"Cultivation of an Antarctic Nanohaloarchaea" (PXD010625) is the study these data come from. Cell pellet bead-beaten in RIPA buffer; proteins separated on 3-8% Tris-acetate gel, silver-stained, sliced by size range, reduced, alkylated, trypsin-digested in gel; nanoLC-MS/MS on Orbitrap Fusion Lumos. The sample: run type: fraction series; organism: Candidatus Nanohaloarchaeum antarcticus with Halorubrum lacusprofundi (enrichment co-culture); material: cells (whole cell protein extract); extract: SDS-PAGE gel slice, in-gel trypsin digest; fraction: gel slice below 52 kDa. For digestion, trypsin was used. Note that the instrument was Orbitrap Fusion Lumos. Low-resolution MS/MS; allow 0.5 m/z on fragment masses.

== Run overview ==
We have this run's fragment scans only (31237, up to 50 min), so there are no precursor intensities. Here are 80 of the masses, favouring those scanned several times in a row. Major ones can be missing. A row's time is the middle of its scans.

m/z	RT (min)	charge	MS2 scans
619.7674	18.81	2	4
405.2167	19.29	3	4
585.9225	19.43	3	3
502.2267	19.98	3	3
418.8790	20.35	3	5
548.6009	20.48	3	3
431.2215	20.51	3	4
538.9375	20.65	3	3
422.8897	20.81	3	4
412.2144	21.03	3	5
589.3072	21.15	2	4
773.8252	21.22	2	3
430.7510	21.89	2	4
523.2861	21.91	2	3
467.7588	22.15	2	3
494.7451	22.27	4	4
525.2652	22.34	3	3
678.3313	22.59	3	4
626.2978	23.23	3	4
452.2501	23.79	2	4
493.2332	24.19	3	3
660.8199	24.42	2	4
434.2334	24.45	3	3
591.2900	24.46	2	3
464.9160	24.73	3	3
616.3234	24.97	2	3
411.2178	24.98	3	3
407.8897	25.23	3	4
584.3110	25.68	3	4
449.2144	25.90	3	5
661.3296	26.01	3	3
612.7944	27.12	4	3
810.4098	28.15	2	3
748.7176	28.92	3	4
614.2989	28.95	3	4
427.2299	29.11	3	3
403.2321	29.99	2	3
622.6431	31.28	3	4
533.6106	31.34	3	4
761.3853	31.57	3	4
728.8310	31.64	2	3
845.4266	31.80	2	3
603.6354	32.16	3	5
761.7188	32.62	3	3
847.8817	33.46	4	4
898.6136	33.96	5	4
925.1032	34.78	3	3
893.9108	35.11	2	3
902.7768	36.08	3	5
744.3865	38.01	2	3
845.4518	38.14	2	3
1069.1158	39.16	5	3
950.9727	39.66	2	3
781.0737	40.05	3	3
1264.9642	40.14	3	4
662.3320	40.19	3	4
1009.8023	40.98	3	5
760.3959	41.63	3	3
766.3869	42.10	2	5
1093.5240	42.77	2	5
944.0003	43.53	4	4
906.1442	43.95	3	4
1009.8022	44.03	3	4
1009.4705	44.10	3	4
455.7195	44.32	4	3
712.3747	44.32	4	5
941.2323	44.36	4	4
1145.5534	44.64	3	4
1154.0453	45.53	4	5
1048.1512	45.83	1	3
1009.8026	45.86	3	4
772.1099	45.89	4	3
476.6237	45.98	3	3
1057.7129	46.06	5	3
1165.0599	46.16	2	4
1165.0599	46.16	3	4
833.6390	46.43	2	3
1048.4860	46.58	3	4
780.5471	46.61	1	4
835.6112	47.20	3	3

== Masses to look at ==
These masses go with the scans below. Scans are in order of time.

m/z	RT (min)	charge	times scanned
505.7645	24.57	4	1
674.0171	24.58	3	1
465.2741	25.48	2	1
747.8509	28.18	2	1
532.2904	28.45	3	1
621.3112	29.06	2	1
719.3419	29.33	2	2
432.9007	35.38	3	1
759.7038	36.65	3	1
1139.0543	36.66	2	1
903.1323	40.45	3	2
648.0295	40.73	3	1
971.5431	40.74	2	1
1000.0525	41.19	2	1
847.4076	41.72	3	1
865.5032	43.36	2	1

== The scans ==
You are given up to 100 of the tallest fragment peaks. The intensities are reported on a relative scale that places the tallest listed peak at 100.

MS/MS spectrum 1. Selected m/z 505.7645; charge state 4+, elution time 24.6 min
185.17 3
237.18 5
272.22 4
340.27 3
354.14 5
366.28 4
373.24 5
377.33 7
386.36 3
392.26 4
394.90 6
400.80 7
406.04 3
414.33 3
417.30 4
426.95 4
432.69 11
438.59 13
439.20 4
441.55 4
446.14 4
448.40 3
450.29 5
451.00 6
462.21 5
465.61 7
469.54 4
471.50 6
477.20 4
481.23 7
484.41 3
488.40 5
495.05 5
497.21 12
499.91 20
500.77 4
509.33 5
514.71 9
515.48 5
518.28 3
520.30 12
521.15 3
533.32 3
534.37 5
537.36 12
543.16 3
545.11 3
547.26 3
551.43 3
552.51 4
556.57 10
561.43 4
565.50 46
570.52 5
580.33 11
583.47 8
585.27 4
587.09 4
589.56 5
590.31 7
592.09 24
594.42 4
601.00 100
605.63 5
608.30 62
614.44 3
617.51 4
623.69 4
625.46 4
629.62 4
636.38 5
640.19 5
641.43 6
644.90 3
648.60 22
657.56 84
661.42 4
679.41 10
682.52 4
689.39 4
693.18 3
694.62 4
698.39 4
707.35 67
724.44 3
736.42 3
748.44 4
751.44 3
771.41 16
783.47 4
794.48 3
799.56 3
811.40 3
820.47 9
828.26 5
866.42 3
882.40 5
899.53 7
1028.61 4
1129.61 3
Labelled peaks: 272.22 y2, 373.24 y3, 520.30 y4, 771.41 y6, 899.53 y7, 1028.61 y8, 1129.61 y9, 565.50 y9++, 601.00 y10++, 657.56 y11++, 438.59 y11+++, 237.18 b2, 366.28 b3, 537.36 b6, 608.30 b7, 707.35 b8, 820.47 b9, 497.21 b11++, 556.57 y9-H2O++, 592.09 y10-H2O++, 648.60 y11-H2O++, 462.21 b5-H2O, 590.31 b7-H2O, 689.39 b8-H2O, 580.33 a7, 679.41 a8, 514.71 y8++ or y14+++, 521.15 y4 iso1
What it could be:
  VHEGGGAVLATEKNHFTPR	secure, 99%

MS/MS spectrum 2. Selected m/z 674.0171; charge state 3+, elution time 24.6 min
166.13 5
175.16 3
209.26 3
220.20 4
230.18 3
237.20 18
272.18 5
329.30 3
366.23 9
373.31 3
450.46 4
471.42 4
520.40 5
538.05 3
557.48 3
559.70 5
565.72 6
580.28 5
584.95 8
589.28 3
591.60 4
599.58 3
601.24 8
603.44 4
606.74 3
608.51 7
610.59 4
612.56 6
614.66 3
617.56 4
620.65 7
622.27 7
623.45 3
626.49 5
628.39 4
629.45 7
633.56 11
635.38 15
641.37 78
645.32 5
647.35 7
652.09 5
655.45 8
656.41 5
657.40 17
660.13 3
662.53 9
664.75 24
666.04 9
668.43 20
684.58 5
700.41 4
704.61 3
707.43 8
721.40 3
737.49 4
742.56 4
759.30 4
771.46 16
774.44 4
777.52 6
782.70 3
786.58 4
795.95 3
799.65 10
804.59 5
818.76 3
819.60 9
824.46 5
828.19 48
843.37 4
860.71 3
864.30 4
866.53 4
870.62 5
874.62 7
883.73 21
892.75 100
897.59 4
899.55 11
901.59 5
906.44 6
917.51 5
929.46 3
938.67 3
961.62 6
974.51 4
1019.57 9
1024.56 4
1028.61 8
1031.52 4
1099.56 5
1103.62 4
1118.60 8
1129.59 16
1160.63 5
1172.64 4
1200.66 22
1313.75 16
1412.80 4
Same neutral mass as scan 1, at another charge and at about the same time. The peaks in common include scan 1's b8, y2, y3, y4, y6, y7, y8 and y9.
Labelled peaks: 175.16 y1, 272.18 y2, 373.31 y3, 520.40 y4, 657.40 y5, 771.46 y6, 899.55 y7, 1028.61 y8, 1129.59 y9, 1200.66 y10, 1313.75 y11, 1412.80 y12, 799.65 y15++, 828.19 y16++, 892.75 y17++, 641.37 y18+++, 237.20 b2, 366.23 b3, 707.43 b8, 824.46 b16++, 883.73 y17-H2O++, 974.51 b11-H2O, 1103.62 b12-H2O, 209.26 a2, 635.38 y18-H2O+++ or y18-NH3+++, 668.43 prec-H2O+++
What it could be:
  VHEGGGAVLATEKNHFTPR	secure, 99%

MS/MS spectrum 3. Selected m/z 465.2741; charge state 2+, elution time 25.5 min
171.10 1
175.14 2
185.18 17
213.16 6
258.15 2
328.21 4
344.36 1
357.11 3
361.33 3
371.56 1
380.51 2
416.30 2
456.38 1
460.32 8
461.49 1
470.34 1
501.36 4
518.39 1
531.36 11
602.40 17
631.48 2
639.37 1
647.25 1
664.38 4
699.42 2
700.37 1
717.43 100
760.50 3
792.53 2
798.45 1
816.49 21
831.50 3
Labelled peaks: 175.14 y1, 361.33 y3, 460.32 y4, 531.36 y5, 602.40 y6, 717.43 y7, 816.49 y8, 213.16 b2, 328.21 b3, 470.34 b5, 699.42 y7-H2O, 185.18 a2, 461.49 y4 iso1
What it could be:
  IVDAAVVSR	secure, 99%

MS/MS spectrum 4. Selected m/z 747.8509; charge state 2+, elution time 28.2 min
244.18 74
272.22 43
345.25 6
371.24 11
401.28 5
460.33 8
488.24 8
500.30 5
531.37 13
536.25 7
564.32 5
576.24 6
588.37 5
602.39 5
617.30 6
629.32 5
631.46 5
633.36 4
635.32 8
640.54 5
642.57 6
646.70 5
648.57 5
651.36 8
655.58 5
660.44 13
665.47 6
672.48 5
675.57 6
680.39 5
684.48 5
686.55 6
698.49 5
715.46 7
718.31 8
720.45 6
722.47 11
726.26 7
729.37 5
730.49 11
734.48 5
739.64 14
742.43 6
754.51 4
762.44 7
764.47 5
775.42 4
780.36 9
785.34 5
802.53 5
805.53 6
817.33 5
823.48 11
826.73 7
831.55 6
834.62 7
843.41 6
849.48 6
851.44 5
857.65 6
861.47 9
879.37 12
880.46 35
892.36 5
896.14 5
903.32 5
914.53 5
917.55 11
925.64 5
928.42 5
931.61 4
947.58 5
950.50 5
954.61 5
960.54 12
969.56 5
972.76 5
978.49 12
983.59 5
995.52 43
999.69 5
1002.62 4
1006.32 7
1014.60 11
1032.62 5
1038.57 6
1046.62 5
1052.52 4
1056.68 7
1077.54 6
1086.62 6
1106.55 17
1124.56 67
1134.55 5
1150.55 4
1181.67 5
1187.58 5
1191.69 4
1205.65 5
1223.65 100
Labelled peaks: 345.25 y3, 460.33 y4, 531.37 y5, 660.44 y6, 823.48 y7, 880.46 y8, 995.52 y9, 1124.56 y10, 1223.65 y11, 272.22 b2, 371.24 b3, 500.30 b4, 672.48 b6, 1150.55 b10, 805.53 y7-H2O, 978.49 y9-NH3, 1106.55 y10-H2O, 1205.65 y11-H2O, 817.33 b7-H2O, 244.18 a2
What it could be:
  D[Carbamidomethyl]VVEDGYEADVVK	uncertain, 40%
  [Carbamidomethyl]-DVVEDGYEADVVK	outside chance, 30%
  something else	outside chance, 30%
Localization is not certain.

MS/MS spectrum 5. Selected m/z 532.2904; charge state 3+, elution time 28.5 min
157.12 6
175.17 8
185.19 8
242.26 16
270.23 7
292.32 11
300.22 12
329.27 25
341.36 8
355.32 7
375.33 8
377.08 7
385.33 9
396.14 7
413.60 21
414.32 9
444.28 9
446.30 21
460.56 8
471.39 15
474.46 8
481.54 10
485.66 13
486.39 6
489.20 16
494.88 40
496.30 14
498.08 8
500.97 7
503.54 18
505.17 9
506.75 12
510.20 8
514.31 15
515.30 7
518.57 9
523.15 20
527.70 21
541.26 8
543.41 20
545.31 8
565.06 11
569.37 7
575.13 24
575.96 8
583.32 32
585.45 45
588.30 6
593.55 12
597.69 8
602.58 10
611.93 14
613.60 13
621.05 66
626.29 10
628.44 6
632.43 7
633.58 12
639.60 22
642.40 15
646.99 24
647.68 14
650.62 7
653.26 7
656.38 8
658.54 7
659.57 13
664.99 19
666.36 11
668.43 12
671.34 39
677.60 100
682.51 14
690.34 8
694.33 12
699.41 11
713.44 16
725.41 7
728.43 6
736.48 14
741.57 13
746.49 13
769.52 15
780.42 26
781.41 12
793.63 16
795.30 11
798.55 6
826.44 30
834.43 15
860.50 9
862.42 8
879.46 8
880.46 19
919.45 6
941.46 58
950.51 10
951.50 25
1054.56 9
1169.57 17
Labelled peaks: 175.17 y1, 375.33 y3, 446.30 y4, 583.32 y5, 292.32 y5++, 682.51 y6, 941.46 y9, 471.39 y9++, 1054.56 y10, 527.70 y10++, 1169.57 y11, 585.45 y11++, 621.05 y12++, 677.60 y13++, 741.57 y14++, 494.88 y14+++, 242.26 b2, 355.32 b3, 541.26 b5, 506.75 b10++, 157.12 y1-H2O, 385.33 y7++ or b7++, 769.52 b7 or y7, 826.44 y8 or b8
What it could be:
  LKLADIDGSVHAAER	secure, 99%

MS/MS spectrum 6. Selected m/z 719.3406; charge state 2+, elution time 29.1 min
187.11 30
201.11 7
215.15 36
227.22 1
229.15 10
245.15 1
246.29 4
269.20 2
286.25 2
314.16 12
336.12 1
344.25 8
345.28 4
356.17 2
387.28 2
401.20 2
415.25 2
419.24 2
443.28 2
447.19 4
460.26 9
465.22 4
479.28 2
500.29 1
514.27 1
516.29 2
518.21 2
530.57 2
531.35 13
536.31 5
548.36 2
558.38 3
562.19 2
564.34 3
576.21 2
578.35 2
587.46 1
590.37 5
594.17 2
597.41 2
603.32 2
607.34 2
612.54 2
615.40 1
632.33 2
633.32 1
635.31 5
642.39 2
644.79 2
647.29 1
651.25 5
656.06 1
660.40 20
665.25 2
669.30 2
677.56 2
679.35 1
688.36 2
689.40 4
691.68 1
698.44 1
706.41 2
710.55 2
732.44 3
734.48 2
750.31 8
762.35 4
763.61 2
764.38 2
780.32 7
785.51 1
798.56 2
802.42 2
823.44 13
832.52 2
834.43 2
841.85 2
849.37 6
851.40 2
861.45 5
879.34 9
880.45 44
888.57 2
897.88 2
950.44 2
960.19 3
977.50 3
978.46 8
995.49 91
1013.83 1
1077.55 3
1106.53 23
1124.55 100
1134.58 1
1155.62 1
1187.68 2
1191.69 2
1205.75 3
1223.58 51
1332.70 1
Labelled peaks: 246.29 y2, 345.28 y3, 460.26 y4, 531.35 y5, 660.40 y6, 823.44 y7, 880.45 y8, 995.49 y9, 1124.55 y10, 1223.58 y11, 215.15 b2, 314.16 b3, 558.38 b5, 229.15 y2-NH3, 642.39 y6-H2O, 977.50 y9-H2O, 1106.53 y10-H2O, 187.11 a2, 415.25 a4, 750.31 a7, 879.34 a8, 710.55 prec-H2O++
What it could be:
  DVVEDGYEADVVK	secure, 99%

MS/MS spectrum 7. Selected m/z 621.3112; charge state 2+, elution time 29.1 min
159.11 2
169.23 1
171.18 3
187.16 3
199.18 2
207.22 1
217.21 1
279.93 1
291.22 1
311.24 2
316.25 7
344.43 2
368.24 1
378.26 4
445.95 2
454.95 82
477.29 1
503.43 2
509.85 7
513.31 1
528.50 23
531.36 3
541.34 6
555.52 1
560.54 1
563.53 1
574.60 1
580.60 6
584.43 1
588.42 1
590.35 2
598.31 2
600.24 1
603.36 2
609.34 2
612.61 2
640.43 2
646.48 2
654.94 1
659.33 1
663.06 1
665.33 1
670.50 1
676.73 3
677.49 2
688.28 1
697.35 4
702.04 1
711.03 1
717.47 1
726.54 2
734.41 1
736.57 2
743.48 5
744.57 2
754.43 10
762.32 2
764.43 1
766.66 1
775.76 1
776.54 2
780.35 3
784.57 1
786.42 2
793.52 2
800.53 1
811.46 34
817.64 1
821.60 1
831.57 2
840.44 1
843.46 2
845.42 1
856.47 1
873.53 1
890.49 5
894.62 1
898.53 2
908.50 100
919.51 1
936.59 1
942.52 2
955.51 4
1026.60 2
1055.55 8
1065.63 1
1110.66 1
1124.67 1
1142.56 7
Labelled peaks: 378.26 y4, 541.34 y5, 640.43 y6, 697.35 y7, 754.43 y8, 811.46 y9, 908.50 y10, 454.95 y10++, 1055.55 y11, 528.50 y11++, 1142.56 y12, 187.16 b2, 890.49 y10-H2O, 316.25 b3-H2O
What it could be:
  VSFPGGGVYSGSK	secure, 99%

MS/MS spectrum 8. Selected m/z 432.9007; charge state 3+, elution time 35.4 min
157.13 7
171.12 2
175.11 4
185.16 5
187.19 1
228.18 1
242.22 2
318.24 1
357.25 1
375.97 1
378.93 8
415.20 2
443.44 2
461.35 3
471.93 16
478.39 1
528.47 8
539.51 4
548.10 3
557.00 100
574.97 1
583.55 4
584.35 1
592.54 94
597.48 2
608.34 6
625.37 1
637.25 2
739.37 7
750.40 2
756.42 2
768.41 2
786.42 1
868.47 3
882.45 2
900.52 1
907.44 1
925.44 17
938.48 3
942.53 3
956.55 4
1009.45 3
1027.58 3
Labelled peaks: 175.11 y1, 756.42 y5, 378.93 y5++, 942.53 y7, 471.93 y7++, 528.47 y8++, 557.00 y9++, 592.54 y10++, 185.16 b2, 242.22 b3, 461.35 y3-NH3, 608.34 y4-NH3, 739.37 y5-NH3, 868.47 y6-NH3, 925.44 y7-NH3, 583.55 y10-H2O++
What it could be:
  LAGLGEMFFRR	secure, 99%

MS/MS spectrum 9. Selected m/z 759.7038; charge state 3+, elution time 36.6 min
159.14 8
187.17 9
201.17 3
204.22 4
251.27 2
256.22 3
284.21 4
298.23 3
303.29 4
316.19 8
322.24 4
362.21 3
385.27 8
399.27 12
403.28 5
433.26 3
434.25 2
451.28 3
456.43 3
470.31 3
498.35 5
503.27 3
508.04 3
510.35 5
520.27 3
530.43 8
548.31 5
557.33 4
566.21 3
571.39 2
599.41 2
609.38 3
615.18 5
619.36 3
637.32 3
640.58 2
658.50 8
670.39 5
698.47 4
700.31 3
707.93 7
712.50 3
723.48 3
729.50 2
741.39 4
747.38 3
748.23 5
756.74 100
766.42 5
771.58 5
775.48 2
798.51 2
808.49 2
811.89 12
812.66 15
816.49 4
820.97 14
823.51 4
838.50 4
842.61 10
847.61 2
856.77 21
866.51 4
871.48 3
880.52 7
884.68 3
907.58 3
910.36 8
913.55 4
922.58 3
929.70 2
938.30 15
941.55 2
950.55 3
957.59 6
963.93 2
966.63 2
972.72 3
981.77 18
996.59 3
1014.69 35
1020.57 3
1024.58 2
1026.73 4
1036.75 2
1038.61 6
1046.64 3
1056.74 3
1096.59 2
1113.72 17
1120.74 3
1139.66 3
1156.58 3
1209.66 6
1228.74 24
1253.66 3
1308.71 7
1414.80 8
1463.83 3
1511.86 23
Labelled peaks: 204.22 y2, 303.29 y3, 530.43 y6, 658.50 y7, 771.58 y8, 842.61 y9, 957.59 y10, 1014.69 y11, 508.04 y11++, 1113.72 y12, 1228.74 y13, 1414.80 y14, 707.93 y14++, 1511.86 y15, 756.74 y15++, 820.97 y16++, 856.77 y17++, 938.30 y18++, 981.77 y19++, 187.17 b2, 316.19 b3, 403.28 b4, 566.21 b5, 637.32 b6, 766.42 b7, 399.27 y4-NH3, 385.27 b4-H2O
What it could be:
  DAESYAEPWDVGDALKGGIVGK	secure, 99%

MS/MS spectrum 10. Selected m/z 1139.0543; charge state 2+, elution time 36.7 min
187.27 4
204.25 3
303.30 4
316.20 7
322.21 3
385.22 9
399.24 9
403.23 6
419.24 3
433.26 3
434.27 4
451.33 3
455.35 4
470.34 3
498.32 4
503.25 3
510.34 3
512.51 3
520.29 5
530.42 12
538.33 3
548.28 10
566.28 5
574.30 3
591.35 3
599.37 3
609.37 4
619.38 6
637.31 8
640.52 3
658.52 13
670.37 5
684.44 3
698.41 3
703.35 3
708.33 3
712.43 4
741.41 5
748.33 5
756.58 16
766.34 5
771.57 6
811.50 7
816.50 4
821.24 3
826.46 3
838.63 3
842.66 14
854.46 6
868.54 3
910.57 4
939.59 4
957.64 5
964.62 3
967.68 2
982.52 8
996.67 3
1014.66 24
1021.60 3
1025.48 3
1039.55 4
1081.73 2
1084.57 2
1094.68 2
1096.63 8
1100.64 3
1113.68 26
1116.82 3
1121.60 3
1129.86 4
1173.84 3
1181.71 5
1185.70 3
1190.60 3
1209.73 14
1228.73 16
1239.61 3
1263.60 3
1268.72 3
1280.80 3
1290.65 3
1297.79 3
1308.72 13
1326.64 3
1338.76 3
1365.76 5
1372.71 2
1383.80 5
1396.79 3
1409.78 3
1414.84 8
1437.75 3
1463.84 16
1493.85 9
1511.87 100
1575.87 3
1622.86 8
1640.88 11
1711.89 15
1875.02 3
Same neutral mass as scan 9, in a different charge state and at about the same time. Shared peaks include scan 9's y9, y10, y11, y12, y13, y14, y15 and y15++.
Labelled peaks: 204.25 y2, 303.30 y3, 530.42 y6, 658.52 y7, 771.57 y8, 842.66 y9, 957.64 y10, 1014.66 y11, 1113.68 y12, 1228.73 y13, 1414.84 y14, 1511.87 y15, 756.58 y15++, 1640.88 y16, 1711.89 y17, 1875.02 y18, 1081.73 y21++, 316.20 b3, 403.23 b4, 566.28 b5, 637.31 b6, 766.34 b7, 1263.60 b11, 399.24 y4-NH3, 455.35 y5-H2O, 640.52 y7-H2O, 939.59 y10-H2O, 996.67 y11-H2O, 1096.63 y12-NH3, 1396.79 y14-H2O, 1493.85 y15-H2O, 1622.86 y16-H2O, 385.22 b4-H2O, 548.28 b5-H2O, 619.38 b6-H2O, 748.33 b7-H2O, 538.33 a5, 609.37 a6
What it could be:
  DAESYAEPWDVGDALKGGIVGK	secure, 99%

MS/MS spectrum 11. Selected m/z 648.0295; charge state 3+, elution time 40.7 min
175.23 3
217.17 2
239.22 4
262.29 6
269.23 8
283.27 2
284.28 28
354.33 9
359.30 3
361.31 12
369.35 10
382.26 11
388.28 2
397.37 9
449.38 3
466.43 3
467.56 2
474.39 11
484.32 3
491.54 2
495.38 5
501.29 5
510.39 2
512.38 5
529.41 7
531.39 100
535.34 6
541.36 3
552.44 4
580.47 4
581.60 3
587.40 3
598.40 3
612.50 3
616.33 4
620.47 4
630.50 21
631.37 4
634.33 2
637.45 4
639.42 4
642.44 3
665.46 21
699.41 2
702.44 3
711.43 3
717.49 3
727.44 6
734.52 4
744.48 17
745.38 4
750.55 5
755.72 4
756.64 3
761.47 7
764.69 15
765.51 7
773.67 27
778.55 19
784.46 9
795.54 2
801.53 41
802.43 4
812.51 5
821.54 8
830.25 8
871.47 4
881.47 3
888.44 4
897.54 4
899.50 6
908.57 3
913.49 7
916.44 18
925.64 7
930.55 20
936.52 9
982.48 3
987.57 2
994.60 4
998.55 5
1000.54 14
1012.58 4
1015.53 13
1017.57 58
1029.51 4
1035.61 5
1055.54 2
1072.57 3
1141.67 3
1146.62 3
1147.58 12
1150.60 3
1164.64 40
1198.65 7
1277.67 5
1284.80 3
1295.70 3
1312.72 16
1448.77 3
Labelled peaks: 175.23 y1, 262.29 y2, 361.31 y3, 474.39 y4, 531.39 y5, 630.50 y6, 744.48 y7, 801.53 y8, 930.55 y9, 1017.57 y10, 1164.64 y11, 1277.67 y12, 639.42 y12++, 1448.77 y14, 773.67 y15++, 284.28 b3, 397.37 b4, 665.46 b7, 778.55 b8, 925.64 b9, 1012.58 b10, 1141.67 b11, 1198.65 b12, 1312.72 b13, 727.44 y7-NH3, 784.46 y8-NH3, 1000.54 y10-NH3, 1147.58 y11-NH3, 764.69 y15-H2O++, 761.47 b8-NH3, 994.60 b10-H2O, 369.35 a4, 631.37 y6 iso1, 745.38 y7 iso1, 802.43 y8 iso1
What it could be:
  LGILPGNIFSEGNVGLVSR	secure, 99%

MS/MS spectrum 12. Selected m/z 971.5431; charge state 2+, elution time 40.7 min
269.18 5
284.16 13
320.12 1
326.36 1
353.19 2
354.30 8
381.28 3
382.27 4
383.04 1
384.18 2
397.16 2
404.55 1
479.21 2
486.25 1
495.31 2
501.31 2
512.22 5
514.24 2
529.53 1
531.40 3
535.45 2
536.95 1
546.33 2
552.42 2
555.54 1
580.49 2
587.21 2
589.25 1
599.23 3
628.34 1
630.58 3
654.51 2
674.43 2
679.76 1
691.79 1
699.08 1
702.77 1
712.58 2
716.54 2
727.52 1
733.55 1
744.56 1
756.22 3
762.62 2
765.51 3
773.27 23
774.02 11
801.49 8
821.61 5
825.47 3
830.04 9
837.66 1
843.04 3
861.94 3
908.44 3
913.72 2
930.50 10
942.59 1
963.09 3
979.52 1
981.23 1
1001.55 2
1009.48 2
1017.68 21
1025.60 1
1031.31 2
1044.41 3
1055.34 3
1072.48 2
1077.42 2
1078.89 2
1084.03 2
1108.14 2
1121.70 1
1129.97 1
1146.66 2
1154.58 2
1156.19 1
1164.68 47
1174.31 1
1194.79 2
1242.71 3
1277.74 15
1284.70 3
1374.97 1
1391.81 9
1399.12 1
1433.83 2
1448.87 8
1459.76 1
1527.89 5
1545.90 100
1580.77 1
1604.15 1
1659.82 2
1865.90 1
The same neutral mass as scan 11, at another charge and at about the same time. Shared peaks include scan 11's y5, y8, y9, y10, y11, y12, y14 and y15++.
Labelled peaks: 531.40 y5, 801.49 y8, 930.50 y9, 1017.68 y10, 1164.68 y11, 1277.74 y12, 1391.81 y13, 1448.87 y14, 1545.90 y15, 773.27 y15++, 830.04 y16++, 284.16 b3, 1146.66 y11-H2O, 1527.89 y15-H2O, 1284.70 a13
What it could be:
  LGILPGNIFSEGNVGLVSR	secure, 99%

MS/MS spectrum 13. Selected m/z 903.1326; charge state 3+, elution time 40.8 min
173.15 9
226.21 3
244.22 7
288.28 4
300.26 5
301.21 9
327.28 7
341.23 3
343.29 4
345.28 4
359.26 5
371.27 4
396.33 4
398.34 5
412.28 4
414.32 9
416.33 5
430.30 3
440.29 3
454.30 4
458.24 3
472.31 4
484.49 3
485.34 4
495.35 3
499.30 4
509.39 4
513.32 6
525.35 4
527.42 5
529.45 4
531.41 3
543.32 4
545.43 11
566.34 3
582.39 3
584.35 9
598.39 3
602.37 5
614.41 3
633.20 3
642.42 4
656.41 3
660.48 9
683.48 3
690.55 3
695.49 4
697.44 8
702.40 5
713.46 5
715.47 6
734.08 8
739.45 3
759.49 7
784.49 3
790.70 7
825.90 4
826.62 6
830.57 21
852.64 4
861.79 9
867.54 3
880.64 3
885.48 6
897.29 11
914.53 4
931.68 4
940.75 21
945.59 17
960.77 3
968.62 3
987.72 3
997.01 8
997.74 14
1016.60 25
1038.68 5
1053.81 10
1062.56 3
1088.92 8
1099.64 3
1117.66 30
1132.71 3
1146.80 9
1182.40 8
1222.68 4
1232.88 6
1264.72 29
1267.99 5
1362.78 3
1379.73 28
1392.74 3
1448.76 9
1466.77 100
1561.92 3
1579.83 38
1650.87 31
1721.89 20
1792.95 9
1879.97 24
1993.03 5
Labelled peaks: 288.28 y2, 545.43 y4, 660.48 y5, 759.49 y6, 830.57 y7, 945.59 y8, 1016.60 y9, 1117.66 y10, 1264.72 y11, 1379.73 y12, 690.55 y12++, 1466.77 y13, 734.08 y13++, 1579.83 y14, 790.70 y14++, 1650.87 y15, 825.90 y15++, 1721.89 y16, 861.79 y16++, 1792.95 y17, 1879.97 y18, 940.75 y18++, 1993.03 y19, 997.01 y19++, 1053.81 y20++, 1088.92 y21++, 1182.40 y23++, 1232.88 y24++, 173.15 b2, 244.22 b3, 345.28 b4, 531.41 b6, 602.37 b7, 715.47 b8, 642.42 y5-H2O, 1099.64 y10-H2O, 1362.78 y12-NH3, 1448.76 y13-H2O, 226.21 b3-H2O, 327.28 b4-H2O, 513.32 b6-H2O, 584.35 b7-H2O, 697.44 b8-H2O, 968.62 b11-H2O, 713.46 b16-H2O++, 1146.80 y22++ or b24++
What it could be:
  TAATADALISAAAISDFTADAVDEKIR	secure, 99%

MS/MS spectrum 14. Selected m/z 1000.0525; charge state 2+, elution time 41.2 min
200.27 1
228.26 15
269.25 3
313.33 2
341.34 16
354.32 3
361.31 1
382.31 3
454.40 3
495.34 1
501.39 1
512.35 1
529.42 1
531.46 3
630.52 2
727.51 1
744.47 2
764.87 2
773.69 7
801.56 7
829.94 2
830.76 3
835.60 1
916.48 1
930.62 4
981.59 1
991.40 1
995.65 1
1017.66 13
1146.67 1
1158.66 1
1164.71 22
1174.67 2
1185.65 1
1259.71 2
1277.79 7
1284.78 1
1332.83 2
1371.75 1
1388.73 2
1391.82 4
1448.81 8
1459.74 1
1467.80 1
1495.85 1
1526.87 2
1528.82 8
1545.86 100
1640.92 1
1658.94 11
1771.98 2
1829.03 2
Against scan 12, this peptide measures about 57.02 Da heavier. Shared peaks include scan 12's y9, y10, y11, y12, y13, y14, y15 and y15++. Moved by the same mass: that scan's b3 to 341.34.
Labelled peaks: 361.31 y3, 531.46 y5, 630.52 y6, 801.56 y8, 930.62 y9, 1017.66 y10, 1164.71 y11, 1277.79 y12, 1391.82 y13, 1448.81 y14, 1545.86 y15, 773.69 y15++, 1658.94 y16, 1829.03 y18, 228.26 b2, 341.34 b3, 454.40 b4, 835.60 b8, 1146.67 y11-H2O, 1528.82 y15-NH3, 200.27 a2, 313.33 a3
What it could be:
  [Carbamidomethyl]-LGILPGNIFSEGNVGLVSR	probable, 85%
  something else	outside chance, 15%

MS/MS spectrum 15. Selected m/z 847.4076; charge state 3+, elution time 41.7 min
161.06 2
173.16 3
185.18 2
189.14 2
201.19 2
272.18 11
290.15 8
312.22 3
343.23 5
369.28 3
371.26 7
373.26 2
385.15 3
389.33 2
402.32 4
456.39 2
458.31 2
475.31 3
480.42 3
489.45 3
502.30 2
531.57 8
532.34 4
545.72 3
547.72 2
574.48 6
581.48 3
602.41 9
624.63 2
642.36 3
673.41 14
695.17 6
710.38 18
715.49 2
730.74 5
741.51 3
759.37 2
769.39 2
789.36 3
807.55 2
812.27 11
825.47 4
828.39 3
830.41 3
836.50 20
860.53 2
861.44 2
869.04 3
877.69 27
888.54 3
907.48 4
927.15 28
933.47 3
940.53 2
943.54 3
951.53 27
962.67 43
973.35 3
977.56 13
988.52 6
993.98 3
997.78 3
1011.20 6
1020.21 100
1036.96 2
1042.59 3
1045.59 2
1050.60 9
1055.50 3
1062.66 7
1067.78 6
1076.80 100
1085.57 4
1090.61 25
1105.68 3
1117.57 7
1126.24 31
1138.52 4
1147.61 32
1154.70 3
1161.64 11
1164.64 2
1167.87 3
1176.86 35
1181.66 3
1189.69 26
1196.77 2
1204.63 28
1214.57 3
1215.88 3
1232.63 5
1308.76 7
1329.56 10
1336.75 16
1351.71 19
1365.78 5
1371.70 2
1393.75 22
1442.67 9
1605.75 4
Labelled peaks: no ion series assigned
What it could be: unidentified

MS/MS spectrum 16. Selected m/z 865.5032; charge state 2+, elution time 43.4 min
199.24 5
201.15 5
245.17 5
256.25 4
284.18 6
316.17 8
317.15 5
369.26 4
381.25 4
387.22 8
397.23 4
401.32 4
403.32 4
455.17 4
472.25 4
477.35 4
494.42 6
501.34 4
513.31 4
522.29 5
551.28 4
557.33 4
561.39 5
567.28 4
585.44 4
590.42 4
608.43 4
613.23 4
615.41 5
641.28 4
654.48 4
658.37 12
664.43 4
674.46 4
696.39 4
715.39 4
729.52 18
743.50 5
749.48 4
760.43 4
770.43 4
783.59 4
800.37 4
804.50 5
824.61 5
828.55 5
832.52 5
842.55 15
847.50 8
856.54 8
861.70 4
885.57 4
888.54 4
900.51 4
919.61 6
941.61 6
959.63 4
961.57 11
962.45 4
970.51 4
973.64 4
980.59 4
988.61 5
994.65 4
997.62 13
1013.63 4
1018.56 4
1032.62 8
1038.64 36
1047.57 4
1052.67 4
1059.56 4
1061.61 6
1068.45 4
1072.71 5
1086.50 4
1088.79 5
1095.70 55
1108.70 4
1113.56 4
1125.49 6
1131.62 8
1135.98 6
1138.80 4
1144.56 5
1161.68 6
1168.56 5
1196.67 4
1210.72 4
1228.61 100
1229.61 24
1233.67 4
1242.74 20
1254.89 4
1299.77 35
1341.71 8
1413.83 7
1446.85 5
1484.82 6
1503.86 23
Labelled peaks: 658.37 y6, 729.52 y7, 842.55 y8, 941.61 y9, 1038.64 y10, 1095.70 y11, 1242.74 y12, 1299.77 y13, 1446.85 y14, 1503.86 y15, 284.18 b3, 888.54 b9, 1072.71 b11, 1228.61 b13, 824.61 y8-H2O, 674.46 b7-H2O, 1210.72 b13-H2O, 199.24 a2, 256.25 a3, 664.43 a7, 973.64 a10, 1229.61 b13 iso1
What it could be:
  LIGFGFGPVLAGVVVER	secure, 99%

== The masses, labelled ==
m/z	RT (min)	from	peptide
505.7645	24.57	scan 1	VHEGGGAVLATEKNHFTPR
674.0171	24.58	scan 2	VHEGGGAVLATEKNHFTPR
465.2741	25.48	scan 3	IVDAAVVSR
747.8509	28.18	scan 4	D[Carbamidomethyl]VVEDGYEADVVK (only a guess)
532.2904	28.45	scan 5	LKLADIDGSVHAAER
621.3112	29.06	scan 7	VSFPGGGVYSGSK
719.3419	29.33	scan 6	DVVEDGYEADVVK
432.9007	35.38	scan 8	LAGLGEMFFRR
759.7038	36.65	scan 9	DAESYAEPWDVGDALKGGIVGK
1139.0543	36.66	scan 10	DAESYAEPWDVGDALKGGIVGK
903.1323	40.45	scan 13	TAATADALISAAAISDFTADAVDEKIR
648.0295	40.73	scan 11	LGILPGNIFSEGNVGLVSR
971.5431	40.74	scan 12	LGILPGNIFSEGNVGLVSR
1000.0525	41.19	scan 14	[Carbamidomethyl]-LGILPGNIFSEGNVGLVSR
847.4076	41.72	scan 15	unknown
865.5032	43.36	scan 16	LIGFGFGPVLAGVVVER